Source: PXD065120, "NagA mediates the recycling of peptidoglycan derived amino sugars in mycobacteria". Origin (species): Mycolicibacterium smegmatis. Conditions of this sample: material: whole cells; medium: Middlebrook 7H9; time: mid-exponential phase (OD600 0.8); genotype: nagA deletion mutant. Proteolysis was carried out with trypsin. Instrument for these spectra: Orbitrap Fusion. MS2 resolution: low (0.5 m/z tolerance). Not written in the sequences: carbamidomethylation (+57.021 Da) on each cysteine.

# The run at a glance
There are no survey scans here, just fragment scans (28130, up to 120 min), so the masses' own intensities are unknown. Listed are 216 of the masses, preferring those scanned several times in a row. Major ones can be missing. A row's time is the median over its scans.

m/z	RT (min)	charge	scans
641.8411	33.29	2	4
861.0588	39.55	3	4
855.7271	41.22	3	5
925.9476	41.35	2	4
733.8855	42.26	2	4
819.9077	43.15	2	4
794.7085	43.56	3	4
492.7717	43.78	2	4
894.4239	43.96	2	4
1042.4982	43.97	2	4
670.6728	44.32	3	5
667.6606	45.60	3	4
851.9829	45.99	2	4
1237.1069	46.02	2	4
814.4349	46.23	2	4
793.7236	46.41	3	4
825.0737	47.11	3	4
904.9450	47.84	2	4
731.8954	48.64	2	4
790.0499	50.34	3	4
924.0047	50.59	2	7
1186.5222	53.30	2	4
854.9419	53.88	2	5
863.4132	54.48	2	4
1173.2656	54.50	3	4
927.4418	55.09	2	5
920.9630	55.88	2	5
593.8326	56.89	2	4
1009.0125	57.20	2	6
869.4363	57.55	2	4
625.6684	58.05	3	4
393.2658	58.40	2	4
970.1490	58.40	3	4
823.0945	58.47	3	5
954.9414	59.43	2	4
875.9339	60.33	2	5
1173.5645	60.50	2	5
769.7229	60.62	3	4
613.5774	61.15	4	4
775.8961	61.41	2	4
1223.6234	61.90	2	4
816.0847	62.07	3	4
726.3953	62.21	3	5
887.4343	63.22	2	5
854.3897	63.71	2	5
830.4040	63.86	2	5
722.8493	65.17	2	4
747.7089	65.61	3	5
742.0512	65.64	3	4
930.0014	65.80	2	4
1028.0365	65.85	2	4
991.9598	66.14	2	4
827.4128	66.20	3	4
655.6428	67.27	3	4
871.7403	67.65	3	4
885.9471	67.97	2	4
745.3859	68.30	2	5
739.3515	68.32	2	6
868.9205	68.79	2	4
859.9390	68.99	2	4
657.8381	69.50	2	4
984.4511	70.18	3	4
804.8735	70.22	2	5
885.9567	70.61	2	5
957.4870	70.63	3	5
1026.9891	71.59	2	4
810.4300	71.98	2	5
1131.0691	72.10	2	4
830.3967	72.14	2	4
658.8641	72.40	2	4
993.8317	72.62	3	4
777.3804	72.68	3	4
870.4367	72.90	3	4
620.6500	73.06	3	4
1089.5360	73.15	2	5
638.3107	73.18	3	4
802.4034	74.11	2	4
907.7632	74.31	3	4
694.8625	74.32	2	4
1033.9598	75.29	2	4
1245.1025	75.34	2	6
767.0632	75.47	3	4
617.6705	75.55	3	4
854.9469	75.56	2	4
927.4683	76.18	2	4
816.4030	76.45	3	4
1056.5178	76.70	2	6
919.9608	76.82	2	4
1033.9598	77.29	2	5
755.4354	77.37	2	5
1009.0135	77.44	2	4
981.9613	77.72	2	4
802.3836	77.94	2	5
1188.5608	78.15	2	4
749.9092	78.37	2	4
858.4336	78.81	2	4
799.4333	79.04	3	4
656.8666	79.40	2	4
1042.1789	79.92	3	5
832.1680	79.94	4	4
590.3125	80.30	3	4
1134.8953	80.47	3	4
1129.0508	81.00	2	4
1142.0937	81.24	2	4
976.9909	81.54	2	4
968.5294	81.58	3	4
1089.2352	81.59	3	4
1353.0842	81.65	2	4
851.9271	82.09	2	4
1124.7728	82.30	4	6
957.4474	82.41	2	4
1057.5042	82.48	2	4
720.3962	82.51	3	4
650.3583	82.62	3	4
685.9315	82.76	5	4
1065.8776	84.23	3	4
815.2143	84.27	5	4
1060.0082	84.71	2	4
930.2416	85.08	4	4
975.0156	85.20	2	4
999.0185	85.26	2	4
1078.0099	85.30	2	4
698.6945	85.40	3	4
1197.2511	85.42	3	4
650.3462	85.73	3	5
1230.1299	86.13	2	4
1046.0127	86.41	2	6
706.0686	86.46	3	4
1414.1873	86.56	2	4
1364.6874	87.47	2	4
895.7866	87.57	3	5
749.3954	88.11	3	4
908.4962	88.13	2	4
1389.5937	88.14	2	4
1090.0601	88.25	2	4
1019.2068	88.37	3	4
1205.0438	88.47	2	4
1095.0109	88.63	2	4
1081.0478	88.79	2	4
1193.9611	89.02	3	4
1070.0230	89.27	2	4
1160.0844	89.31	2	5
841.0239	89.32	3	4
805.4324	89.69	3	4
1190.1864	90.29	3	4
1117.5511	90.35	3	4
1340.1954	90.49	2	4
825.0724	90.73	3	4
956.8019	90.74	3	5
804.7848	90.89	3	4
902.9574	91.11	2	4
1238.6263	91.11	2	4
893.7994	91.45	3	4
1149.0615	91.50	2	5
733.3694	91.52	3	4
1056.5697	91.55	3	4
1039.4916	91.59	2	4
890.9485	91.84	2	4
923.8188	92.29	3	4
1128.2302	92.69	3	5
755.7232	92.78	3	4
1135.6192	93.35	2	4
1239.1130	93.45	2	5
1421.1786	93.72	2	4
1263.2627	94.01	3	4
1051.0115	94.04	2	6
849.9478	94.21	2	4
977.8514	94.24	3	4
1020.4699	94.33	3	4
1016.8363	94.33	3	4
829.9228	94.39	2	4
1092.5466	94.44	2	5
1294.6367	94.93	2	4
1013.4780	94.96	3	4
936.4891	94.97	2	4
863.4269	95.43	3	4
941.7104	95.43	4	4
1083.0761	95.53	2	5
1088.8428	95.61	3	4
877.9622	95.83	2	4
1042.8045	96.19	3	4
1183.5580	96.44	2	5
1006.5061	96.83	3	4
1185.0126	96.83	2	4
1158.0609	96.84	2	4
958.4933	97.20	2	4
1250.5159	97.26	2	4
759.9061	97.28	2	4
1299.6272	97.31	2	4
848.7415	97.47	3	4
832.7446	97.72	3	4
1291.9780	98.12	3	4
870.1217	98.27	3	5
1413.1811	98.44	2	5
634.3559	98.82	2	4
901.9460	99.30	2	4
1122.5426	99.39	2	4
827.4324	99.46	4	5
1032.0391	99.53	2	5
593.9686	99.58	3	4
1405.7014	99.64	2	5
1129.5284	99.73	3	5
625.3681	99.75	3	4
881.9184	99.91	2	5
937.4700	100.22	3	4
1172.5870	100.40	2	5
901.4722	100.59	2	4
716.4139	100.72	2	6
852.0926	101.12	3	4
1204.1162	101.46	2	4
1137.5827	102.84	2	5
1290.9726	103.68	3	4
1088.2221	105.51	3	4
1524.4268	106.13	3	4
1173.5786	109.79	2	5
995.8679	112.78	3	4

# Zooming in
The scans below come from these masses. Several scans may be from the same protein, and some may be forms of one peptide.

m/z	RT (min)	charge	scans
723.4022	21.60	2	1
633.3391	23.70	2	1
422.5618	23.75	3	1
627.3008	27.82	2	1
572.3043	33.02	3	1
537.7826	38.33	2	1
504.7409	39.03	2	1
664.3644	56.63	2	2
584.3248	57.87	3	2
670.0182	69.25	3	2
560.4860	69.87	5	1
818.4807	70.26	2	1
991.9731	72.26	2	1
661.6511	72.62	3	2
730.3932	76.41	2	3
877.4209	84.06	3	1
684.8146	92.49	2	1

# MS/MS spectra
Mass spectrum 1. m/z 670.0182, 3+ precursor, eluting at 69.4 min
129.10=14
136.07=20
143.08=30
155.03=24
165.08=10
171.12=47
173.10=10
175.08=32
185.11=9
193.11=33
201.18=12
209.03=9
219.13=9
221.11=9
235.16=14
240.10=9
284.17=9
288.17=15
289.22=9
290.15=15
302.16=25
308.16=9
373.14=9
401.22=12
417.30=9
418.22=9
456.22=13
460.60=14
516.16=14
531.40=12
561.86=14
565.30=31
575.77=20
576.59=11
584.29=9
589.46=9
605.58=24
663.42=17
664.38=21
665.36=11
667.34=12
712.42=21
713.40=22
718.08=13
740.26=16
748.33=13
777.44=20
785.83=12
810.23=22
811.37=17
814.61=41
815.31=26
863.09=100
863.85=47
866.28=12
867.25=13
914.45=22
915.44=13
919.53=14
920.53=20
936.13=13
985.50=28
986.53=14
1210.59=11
Top candidate: AVIPGFVDSHAHLVFAGDR
Match confidence: almost certain
Also possible: nothing close
Identified fragments:
y1: 175.08
y2: 290.15
y4: 418.22
y5: 565.30
y6: 664.38
y7: 777.44
y8: 914.45
y9: 985.50
y10++: 561.86
y11++: 605.58
y13++: 712.42
y14++: 785.83
y15++: 814.61
y16++: 863.09
y17++: 919.53
b2: 171.12
b3: 284.17
y4-NH3: 401.22
b14-H2O++: 713.40
a2: 143.08
y6 M+1: 665.36
y8 M+1: 915.44
y9 M+1: 986.53

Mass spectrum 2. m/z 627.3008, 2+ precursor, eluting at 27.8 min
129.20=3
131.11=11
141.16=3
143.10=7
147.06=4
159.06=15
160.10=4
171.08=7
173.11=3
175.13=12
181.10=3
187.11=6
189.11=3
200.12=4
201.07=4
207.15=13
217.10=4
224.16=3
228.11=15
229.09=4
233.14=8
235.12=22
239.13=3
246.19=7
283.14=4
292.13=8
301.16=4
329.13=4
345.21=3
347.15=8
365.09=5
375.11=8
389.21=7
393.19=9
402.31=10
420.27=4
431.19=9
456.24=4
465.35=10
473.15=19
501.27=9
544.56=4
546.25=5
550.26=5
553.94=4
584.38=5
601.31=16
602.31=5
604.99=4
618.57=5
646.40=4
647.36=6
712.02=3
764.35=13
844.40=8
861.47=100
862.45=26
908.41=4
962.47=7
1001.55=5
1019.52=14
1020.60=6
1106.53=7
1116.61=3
Top candidate: M(+15.99)SGTPYQAGGIR
Match confidence: almost certain
Also possible: nothing close
Identified fragments:
y1: 175.13
y3: 345.21
y4: 402.31
y6: 601.31
y6++: 301.16
y7: 764.35
y8: 861.47
y8++: 431.19
y9: 962.47
y10: 1019.52
y11: 1106.53
y11++: 553.94
b2: 235.12
b3: 292.13
b4: 393.19
y5-NH3: 456.24
y6-NH3: 584.38
y8-NH3: 844.40
y10-H2O: 1001.55
y10-H2O++: 501.27
b2-H2O: 217.10
b4-H2O: 375.11
a2: 207.15
a4: 365.09
y5 or b5-NH3: 473.15
y6 M+1: 602.31
y8 M+1: 862.45
y10 M+1: 1020.60

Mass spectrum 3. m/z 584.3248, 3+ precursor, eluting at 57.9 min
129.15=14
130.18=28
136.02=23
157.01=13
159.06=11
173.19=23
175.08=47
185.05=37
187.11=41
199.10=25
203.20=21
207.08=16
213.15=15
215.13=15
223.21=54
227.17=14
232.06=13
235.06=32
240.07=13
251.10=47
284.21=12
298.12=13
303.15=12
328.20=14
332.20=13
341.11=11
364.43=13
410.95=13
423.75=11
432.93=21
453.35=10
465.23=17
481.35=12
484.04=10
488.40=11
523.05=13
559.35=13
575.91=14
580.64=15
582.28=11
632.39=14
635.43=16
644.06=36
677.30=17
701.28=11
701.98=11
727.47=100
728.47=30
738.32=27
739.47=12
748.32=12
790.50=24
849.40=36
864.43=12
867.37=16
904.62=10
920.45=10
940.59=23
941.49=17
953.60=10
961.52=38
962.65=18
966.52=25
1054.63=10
Top candidate: HLVDPDLPHPAALLSR
Match confidence: almost certain
Also possible: nothing close
Identified fragments:
y1: 175.08
y4: 488.40
y5: 559.35
y7: 727.47
y7++: 364.43
y8: 864.43
y8++: 432.93
y9: 961.52
y9++: 481.35
y12++: 644.06
y13++: 701.28
b2: 251.10
b4: 465.23
b6: 677.30
b7: 790.50
b12++: 632.39
b3-H2O: 332.20
a2: 223.21
y7 M+1: 728.47
y9 M+1: 962.65

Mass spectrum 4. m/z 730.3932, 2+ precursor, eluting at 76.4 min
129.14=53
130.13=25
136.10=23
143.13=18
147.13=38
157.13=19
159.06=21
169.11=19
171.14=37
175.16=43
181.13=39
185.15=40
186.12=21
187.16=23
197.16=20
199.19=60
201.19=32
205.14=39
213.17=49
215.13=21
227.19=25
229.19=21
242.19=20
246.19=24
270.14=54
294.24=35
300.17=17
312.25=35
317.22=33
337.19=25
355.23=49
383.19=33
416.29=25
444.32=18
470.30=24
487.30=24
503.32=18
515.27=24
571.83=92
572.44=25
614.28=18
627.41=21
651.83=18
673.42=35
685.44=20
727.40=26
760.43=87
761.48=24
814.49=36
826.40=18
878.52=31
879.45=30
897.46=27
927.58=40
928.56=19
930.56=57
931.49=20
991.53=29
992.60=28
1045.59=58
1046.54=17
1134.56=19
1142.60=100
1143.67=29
Top candidate: FGIPDGLSGEAVAVK
Match confidence: almost certain
Also possible: nothing close
Identified fragments:
y1: 147.13
y2: 246.19
y3: 317.22
y4: 416.29
y5: 487.30
y7: 673.42
y7++: 337.19
y8: 760.43
y10: 930.56
y11: 1045.59
y12: 1142.60
y12++: 571.83
b2: 205.14
y1-H2O: 129.14
y2-NH3: 229.19
y5-NH3: 470.30
b2-H2O: 187.16
b9-H2O: 826.40
b3-H2O or y3-NH3: 300.17
y8 M+1: 761.48
y10 M+1: 931.49
y11 M+1: 1046.54

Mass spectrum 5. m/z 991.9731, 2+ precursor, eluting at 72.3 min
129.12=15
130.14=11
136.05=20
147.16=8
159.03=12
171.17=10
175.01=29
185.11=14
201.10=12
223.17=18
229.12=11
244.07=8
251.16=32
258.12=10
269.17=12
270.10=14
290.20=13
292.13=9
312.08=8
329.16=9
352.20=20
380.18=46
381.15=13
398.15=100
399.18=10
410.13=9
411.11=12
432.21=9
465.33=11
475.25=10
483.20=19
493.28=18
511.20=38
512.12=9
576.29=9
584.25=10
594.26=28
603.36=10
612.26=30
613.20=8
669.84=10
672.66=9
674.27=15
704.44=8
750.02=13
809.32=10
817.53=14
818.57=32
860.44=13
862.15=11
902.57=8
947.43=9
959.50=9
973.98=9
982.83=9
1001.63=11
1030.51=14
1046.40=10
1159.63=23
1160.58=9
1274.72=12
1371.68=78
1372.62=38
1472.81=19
Top candidate: EMHLTPDEAVWAATAGGAR
Match confidence: almost certain
Also possible: nothing close
Identified fragments:
y1: 175.01
y7: 603.36
y8: 674.27
y9: 860.44
y10: 959.50
y11: 1030.51
y12: 1159.63
y13: 1274.72
y14: 1371.68
y15: 1472.81
y17++: 862.15
b3: 398.15
b4: 511.20
b5: 612.26
y2-NH3: 229.12
b3-H2O: 380.18
b4-H2O: 493.28
b5-H2O: 594.26
a4: 483.20
a5: 584.25
precursor-H2O++: 982.83
imm. W: 159.03
b3-H2O M+1: 381.15
b3 M+1: 399.18
b4 M+1: 512.12
b5 M+1: 613.20
y12 M+1: 1160.58
y14 M+1: 1372.62

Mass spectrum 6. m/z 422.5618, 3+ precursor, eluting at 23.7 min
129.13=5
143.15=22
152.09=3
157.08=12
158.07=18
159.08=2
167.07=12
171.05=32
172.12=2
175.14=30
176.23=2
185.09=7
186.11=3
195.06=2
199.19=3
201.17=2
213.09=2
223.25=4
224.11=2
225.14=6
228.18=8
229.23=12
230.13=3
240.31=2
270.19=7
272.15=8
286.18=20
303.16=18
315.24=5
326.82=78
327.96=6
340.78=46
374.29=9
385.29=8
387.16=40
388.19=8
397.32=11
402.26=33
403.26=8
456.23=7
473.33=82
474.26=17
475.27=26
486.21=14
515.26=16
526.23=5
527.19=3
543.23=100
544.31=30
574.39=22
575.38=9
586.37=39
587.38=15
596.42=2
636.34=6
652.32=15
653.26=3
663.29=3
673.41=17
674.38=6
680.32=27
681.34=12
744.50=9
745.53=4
Top candidate: RDDVGHLAVGAR
Match confidence: almost certain
Also possible: nothing close
Identified fragments:
y1: 175.14
y3: 303.16
y3++: 152.09
y4: 402.26
y5: 473.33
y6: 586.37
b2: 272.15
b3: 387.16
b4: 486.21
b5: 543.23
b6: 680.32
b6++: 340.78
b7++: 397.32
y1-H2O: 157.08
y1-NH3: 158.07
y2-H2O: 228.18
y3-NH3: 286.18
y5-NH3: 456.23
b5-NH3: 526.23
b6-NH3: 663.29
a1: 129.13
a5: 515.26
b3 M+1: 388.19
y4 M+1: 403.26
y5 M+1: 474.26
b5 M+1: 544.31
y6 M+1: 587.38
b6 M+1: 681.34

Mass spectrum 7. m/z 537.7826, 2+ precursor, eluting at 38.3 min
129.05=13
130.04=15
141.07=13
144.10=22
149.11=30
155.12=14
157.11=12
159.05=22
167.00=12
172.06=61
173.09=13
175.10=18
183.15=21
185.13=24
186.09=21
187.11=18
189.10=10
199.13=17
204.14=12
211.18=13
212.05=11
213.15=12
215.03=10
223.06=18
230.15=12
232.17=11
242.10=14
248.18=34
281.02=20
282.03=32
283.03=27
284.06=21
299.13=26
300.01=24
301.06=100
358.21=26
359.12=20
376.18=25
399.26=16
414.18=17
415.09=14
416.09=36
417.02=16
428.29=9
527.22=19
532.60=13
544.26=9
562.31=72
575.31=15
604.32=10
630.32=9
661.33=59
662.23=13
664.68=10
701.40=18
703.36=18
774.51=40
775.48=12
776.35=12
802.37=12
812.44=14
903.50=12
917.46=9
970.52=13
Top candidate: NGEIVWQTK
Match confidence: almost certain
Also possible: nothing close
Identified fragments:
y2: 248.18
y3: 376.18
y4: 562.31
y4++: 282.03
y5: 661.33
y6: 774.51
y7: 903.50
b2: 172.06
b3: 301.06
b4: 414.18
y1-H2O: 129.05
y1-NH3: 130.04
y2-H2O: 230.15
y3-H2O: 358.21
y4-H2O: 544.26
b2-NH3: 155.12
a2: 144.10
imm. W: 159.05
y5 M+1: 662.23
y6 M+1: 775.48

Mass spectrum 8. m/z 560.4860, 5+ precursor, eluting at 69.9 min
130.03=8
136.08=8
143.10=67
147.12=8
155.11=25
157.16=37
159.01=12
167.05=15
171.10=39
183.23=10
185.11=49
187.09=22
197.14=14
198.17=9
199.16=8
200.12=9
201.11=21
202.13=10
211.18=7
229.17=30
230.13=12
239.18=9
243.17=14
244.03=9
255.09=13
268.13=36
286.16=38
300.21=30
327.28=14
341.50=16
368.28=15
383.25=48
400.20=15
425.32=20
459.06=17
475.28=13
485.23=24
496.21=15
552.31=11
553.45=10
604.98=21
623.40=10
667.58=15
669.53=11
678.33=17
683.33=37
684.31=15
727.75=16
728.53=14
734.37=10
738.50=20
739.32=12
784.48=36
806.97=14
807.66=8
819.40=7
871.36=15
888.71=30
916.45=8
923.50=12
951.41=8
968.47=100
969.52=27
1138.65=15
Top candidate: AVIPGFVDSHAHLVFAGDRSEEFAAR
Match confidence: highly likely
Also possible: nothing close
Identified fragments:
y11++: 604.98
y12++: 678.33
y13++: 727.75
y14++: 784.48
y16++: 888.71
y18+++: 667.58
y22+++: 806.97
b2: 171.10
y1-H2O: 157.16
y2-NH3: 229.17
y3-NH3: 300.21
a2: 143.10

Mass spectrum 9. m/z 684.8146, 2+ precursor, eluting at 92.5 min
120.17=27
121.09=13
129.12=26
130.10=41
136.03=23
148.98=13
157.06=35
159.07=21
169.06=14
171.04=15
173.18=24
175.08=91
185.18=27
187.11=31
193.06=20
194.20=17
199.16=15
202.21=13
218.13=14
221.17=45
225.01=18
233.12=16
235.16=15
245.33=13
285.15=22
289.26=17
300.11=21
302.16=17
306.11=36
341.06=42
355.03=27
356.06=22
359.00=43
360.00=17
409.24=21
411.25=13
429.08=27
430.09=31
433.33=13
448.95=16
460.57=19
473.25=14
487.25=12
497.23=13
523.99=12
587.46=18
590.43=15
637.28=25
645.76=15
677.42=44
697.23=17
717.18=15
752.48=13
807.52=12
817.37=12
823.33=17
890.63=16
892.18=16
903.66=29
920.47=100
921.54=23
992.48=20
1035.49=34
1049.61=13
Top candidate: FWDPADIDFSR
Match confidence: almost certain
Also possible: nothing close
Identified fragments:
y1: 175.08
y3: 409.24
y5: 637.28
y6: 752.48
y7: 823.33
y8: 920.47
y9: 1035.49
y1-H2O: 157.06
a2: 306.11
a7: 817.37
imm. W: 159.07
y8 M+1: 921.54

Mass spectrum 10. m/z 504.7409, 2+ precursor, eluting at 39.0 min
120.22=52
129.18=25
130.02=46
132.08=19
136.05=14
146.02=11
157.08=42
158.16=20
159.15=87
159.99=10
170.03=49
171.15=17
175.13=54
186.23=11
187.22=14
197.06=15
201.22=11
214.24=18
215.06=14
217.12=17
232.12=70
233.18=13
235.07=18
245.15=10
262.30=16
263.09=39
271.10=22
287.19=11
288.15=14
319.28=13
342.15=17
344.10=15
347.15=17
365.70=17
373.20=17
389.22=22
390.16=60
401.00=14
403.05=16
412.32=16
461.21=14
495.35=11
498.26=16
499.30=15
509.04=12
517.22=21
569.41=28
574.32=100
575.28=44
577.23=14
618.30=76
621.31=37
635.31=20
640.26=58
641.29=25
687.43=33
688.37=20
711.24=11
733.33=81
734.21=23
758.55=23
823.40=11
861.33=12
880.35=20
Top candidate: GAFDLDQSR
Match confidence: almost certain
Also possible: nothing close
Identified fragments:
y1: 175.13
y3: 390.16
y5: 618.30
y6: 733.33
y7: 880.35
b2: 129.18
y1-H2O: 157.08
y2-NH3: 245.15
y3-NH3 or b4-H2O: 373.20
imm. F: 120.22
y6 M+1: 734.21

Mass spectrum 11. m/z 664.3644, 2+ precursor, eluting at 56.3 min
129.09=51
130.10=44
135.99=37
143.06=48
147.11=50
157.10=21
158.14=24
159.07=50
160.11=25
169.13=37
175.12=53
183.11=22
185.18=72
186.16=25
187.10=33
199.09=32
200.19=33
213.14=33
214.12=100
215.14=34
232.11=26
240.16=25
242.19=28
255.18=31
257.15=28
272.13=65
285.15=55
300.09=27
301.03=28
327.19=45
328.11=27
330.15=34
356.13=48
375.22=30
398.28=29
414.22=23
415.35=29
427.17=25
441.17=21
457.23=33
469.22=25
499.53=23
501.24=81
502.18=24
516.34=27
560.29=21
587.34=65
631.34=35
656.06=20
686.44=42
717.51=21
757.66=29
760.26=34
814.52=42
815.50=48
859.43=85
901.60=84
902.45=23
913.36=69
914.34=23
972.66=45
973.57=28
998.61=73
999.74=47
Top candidate: VDDPSGAVLVTVR
Match confidence: almost certain
Also possible: nothing close
Identified fragments:
y1: 175.12
y3: 375.22
y5: 587.34
y6: 686.44
y8: 814.52
y9: 901.60
y10: 998.61
b3: 330.15
b4: 427.17
y1-H2O: 157.10
y1-NH3: 158.14
y2-NH3: 257.15
a2: 187.10
y9 M+1: 902.45
y10 M+1: 999.74

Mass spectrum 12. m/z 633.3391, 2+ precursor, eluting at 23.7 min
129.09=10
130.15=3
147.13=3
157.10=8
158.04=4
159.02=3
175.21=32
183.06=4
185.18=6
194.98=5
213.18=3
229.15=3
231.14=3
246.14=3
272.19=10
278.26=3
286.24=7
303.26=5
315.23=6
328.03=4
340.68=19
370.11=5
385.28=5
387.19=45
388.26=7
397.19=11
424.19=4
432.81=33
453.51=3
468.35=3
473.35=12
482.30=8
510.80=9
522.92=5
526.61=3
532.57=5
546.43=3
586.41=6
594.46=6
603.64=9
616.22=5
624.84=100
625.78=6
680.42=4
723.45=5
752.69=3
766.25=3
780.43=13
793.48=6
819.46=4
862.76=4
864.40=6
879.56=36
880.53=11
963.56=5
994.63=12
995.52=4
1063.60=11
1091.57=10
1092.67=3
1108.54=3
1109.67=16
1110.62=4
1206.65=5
The same neutral mass as scan 6, in a different charge state and at about the same time. Recurring here: that scan's b3, b6, b6++, b7++, y1, y3, y5 and y6.
Top candidate: RDDVGHLAVGAR
Match confidence: almost certain
Also possible: nothing close
Identified fragments:
y1: 175.21
y2: 246.14
y3: 303.26
y5: 473.35
y6: 586.41
y7: 723.45
y8: 780.43
y9: 879.56
y10: 994.63
y11: 1109.67
b2: 272.19
b3: 387.19
b6: 680.42
b6++: 340.68
b7: 793.48
b7++: 397.19
b8: 864.40
b8++: 432.81
b9: 963.56
b10++: 510.80
b11: 1091.57
y1-H2O: 157.10
y2-NH3: 229.15
y3-NH3: 286.24
y4-NH3: 385.28
b3-NH3: 370.11
b4-H2O: 468.35
a1: 129.09
a11: 1063.60
b3 M+1: 388.26
y9 M+1: 880.53
y10 M+1: 995.52
y11 M+1: 1110.62

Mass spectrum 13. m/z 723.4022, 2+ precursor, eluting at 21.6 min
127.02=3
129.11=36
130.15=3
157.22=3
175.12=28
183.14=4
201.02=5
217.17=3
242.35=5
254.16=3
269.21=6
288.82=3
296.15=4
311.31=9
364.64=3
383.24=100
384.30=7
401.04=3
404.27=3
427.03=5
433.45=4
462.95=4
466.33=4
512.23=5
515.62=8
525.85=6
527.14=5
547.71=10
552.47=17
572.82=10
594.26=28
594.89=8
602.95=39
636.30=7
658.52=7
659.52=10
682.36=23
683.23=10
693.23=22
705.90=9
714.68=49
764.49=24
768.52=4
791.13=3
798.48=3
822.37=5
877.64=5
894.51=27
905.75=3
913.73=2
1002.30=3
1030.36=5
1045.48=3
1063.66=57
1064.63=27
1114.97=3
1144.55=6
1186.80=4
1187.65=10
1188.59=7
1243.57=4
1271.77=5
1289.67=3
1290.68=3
Top candidate: LKPGRPDLADHAR
Match confidence: almost certain
Also possible: nothing close
Identified fragments:
y1: 175.12
y3: 383.24
y6: 682.36
y8: 894.51
y9++: 525.85
y11++: 602.95
b2: 242.35
b5: 552.47
b7: 764.49
b8: 877.64
b10: 1063.66
b12: 1271.77
y1-H2O: 157.22
y11-NH3: 1187.65
a3: 311.31
precursor-H2O++: 714.68
y3 M+1: 384.30
y6 M+1: 683.23
b10 M+1: 1064.63
y11-NH3 M+1: 1188.59

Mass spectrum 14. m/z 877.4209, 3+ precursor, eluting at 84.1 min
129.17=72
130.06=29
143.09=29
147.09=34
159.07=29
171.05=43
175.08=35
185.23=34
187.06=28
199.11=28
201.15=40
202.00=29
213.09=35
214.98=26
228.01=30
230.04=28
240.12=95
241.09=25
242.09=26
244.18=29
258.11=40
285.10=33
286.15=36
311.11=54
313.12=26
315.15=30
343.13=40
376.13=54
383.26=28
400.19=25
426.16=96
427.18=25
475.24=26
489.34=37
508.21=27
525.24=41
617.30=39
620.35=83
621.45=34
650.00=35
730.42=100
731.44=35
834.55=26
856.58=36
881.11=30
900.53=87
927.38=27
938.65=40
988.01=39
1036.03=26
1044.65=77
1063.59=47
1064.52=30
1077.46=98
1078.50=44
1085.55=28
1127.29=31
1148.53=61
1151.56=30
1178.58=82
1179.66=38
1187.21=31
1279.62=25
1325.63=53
Top candidate: EQADVIVDNLAHFTPSGTDGYPQR
Match confidence: almost certain
Also possible: nothing close
Identified fragments:
y1: 175.08
y3: 400.19
y5: 620.35
y10: 1077.46
y11: 1178.58
y12: 1325.63
y16++: 881.11
y17++: 938.65
y18++: 988.01
y19++: 1044.65
y22++: 1187.21
y23+++: 834.55
b2: 258.11
y3-NH3: 383.26
b2-H2O: 240.12
b4-H2O: 426.16
b5-H2O: 525.24
a2: 230.04
y21++ or b11-NH3: 1151.56
y5 M+1: 621.45
y10 M+1: 1078.50
y11 M+1: 1179.66

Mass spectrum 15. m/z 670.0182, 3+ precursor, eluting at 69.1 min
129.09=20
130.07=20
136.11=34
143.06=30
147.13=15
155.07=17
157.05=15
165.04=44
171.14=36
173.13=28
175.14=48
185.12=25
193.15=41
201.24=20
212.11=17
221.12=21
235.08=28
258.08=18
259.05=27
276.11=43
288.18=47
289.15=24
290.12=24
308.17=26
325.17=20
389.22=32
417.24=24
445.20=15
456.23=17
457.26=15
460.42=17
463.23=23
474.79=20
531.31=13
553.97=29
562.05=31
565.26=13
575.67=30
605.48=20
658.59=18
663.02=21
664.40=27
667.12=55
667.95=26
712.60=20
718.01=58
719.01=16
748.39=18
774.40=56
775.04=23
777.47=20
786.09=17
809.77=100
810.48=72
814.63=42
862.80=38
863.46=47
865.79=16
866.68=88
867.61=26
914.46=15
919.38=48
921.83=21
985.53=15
The same precursor as scan 1 and at about the same time. Shared peaks include that scan's y9, y10++, y11++, y13++, y14++, y15++, y16++ and y17++.
Top candidate: AVIPGFVDSHAHLVFAGDR
Match confidence: almost certain
Also possible: nothing close
Identified fragments:
y1: 175.14
y5: 565.26
y7: 777.47
y7++: 389.22
y8: 914.46
y9: 985.53
y10++: 562.05
y11++: 605.48
y12++: 663.02
y13++: 712.60
y14++: 786.09
y15++: 814.63
y16++: 862.80
y16+++: 575.67
y17++: 919.38
b2: 171.14
y1-H2O: 157.05
a2: 143.06

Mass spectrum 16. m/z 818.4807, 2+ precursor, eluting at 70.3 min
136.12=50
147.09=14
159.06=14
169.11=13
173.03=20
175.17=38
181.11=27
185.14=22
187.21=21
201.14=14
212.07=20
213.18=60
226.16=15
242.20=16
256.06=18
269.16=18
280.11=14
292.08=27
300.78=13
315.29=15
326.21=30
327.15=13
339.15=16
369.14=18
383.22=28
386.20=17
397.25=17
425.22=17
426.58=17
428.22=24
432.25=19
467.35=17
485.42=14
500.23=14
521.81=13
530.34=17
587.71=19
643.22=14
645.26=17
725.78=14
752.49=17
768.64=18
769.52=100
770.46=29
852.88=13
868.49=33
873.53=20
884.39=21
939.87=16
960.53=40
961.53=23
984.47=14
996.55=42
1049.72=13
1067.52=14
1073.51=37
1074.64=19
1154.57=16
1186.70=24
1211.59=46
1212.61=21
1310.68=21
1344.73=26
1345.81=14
Top candidate: VLIVGSAGAVPGALAGQR
Match confidence: almost certain
Also possible: nothing close
Identified fragments:
y1: 175.17
y8: 769.52
y9: 868.49
y11: 996.55
y12: 1067.52
y13: 1154.57
y14: 1211.59
y15: 1310.68
b2: 213.18
b3: 326.21
b4: 425.22
a2: 185.14
a4: 397.25
y8 M+1: 770.46
y14 M+1: 1212.61

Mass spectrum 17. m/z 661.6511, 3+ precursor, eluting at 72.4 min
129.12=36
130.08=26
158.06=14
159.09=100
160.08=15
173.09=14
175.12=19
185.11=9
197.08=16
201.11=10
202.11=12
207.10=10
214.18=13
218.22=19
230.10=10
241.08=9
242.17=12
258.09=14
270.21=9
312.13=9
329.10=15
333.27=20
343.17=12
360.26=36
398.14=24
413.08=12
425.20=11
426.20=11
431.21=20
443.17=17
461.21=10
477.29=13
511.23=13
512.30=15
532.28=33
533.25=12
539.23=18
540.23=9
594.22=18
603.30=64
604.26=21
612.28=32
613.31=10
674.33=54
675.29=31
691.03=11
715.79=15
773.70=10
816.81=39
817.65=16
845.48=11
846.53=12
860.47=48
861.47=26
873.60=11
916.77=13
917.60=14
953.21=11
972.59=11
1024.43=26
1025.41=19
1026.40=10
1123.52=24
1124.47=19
The same neutral mass as scan 5, at another charge and at about the same time. The peaks in common include scan 5's b3, b4, b5, y1, y7, y8 and y9.
Top candidate: EMHLTPDEAVWAATAGGAR
Match confidence: almost certain
Also possible: nothing close
Identified fragments:
y1: 175.12
y4: 360.26
y5: 431.21
y6: 532.28
y7: 603.30
y8: 674.33
y9: 860.47
b3: 398.14
b4: 511.23
b5: 612.28
b8++: 477.29
b9: 1024.43
b10: 1123.52
b12++: 691.03
y1-NH3: 158.06
y4-NH3: 343.17
b5-H2O: 594.22
imm. W: 159.09
y6 M+1: 533.25
y7 M+1: 604.26
b5 M+1: 613.31
y8 M+1: 675.29
y9 M+1: 861.47
b9 M+1: 1025.41
b10 M+1: 1124.47

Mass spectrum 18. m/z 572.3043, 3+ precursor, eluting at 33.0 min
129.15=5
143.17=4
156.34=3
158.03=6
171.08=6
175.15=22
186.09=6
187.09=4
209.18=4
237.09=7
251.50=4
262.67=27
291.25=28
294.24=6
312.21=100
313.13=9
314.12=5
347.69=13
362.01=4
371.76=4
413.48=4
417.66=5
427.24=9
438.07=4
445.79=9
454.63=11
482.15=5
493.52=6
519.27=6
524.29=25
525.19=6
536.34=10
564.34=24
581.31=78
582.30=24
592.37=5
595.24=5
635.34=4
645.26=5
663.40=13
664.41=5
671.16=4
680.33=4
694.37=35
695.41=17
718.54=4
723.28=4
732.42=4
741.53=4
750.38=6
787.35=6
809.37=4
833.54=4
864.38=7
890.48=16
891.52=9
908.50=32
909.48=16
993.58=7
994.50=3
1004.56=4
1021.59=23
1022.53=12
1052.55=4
Top candidate: ANQLHVSTGIIGPDHR
Match confidence: almost certain
Also possible: nothing close
Identified fragments:
y1: 175.15
y2: 312.21
y4: 524.29
y4++: 262.67
y5: 581.31
y5++: 291.25
y6: 694.37
y6++: 347.69
y10: 1052.55
b2: 186.09
b5: 564.34
b6: 663.40
b7: 750.38
b9: 908.50
b9++: 454.63
b10: 1021.59
y2-H2O: 294.24
b7-H2O: 732.42
b9-H2O: 890.48
b9-H2O++: 445.79
b10-NH3: 1004.56
a5: 536.34
y3 or b4: 427.24
y4 M+1: 525.19
y5 M+1: 582.30
b6 M+1: 664.41
y6 M+1: 695.41
b9-H2O M+1: 891.52
b9 M+1: 909.48
b10 M+1: 1022.53

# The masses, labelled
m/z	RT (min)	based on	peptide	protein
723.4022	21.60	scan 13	LKPGRPDLADHAR	Metallo-beta-lactamase superfamily protein (A0R555)
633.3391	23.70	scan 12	RDDVGHLAVGAR	hutI
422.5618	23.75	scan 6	RDDVGHLAVGAR	hutI
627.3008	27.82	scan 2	M(+15.99)SGTPYQAGGIR	hutI
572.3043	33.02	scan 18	ANQLHVSTGIIGPDHR	Beta-lactamase (A0R788)
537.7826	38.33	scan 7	NGEIVWQTK	hutI
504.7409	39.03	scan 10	GAFDLDQSR	hutI
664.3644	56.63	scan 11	VDDPSGAVLVTVR	nitric oxide dioxygenase (A0QS38)
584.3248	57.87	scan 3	HLVDPDLPHPAALLSR	nitric oxide dioxygenase (A0QS38)
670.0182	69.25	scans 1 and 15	AVIPGFVDSHAHLVFAGDR	hutI
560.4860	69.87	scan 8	AVIPGFVDSHAHLVFAGDRSEEFAAR	hutI
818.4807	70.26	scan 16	VLIVGSAGAVPGALAGQR	Metallo-beta-lactamase superfamily protein (A0R555)
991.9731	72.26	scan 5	EMHLTPDEAVWAATAGGAR	hutI
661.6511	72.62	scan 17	EMHLTPDEAVWAATAGGAR	hutI
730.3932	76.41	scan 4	FGIPDGLSGEAVAVK	Beta-lactamase (A0R788)
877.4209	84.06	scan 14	EQADVIVDNLAHFTPSGTDGYPQR	Beta-lactamase (A0R788)
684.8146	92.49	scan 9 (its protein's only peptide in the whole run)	FWDPADIDFSR	nrdB (rests on one peptide)

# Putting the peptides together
- Scans 1, 2, 5, 6, 7, 8, 10, 12, 15 and 17: 7 peptides of Imidazolonepropionase (hutI, A0QRN6). These scans cover residues 61-98, 203-211, 322-340, 344-355 and 384-392 of its 396 residues.
- Scans 3 and 11: 2 peptides of nitric oxide dioxygenase (MSMEG_1336, A0QS38). These scans cover residues 81-96 and 178-190 of its 411 residues.
- Scans 4, 14 and 18: 3 peptides of Beta-lactamase (MSMEG_6822, A0R788). These scans cover residues 207-245 and 255-270 of its 303 residues.
- Scans 13 and 16: 2 peptides of Metallo-beta-lactamase superfamily protein (MSMEG_6071, A0R555). These scans cover residues 3-15 and 197-214 of its 314 residues.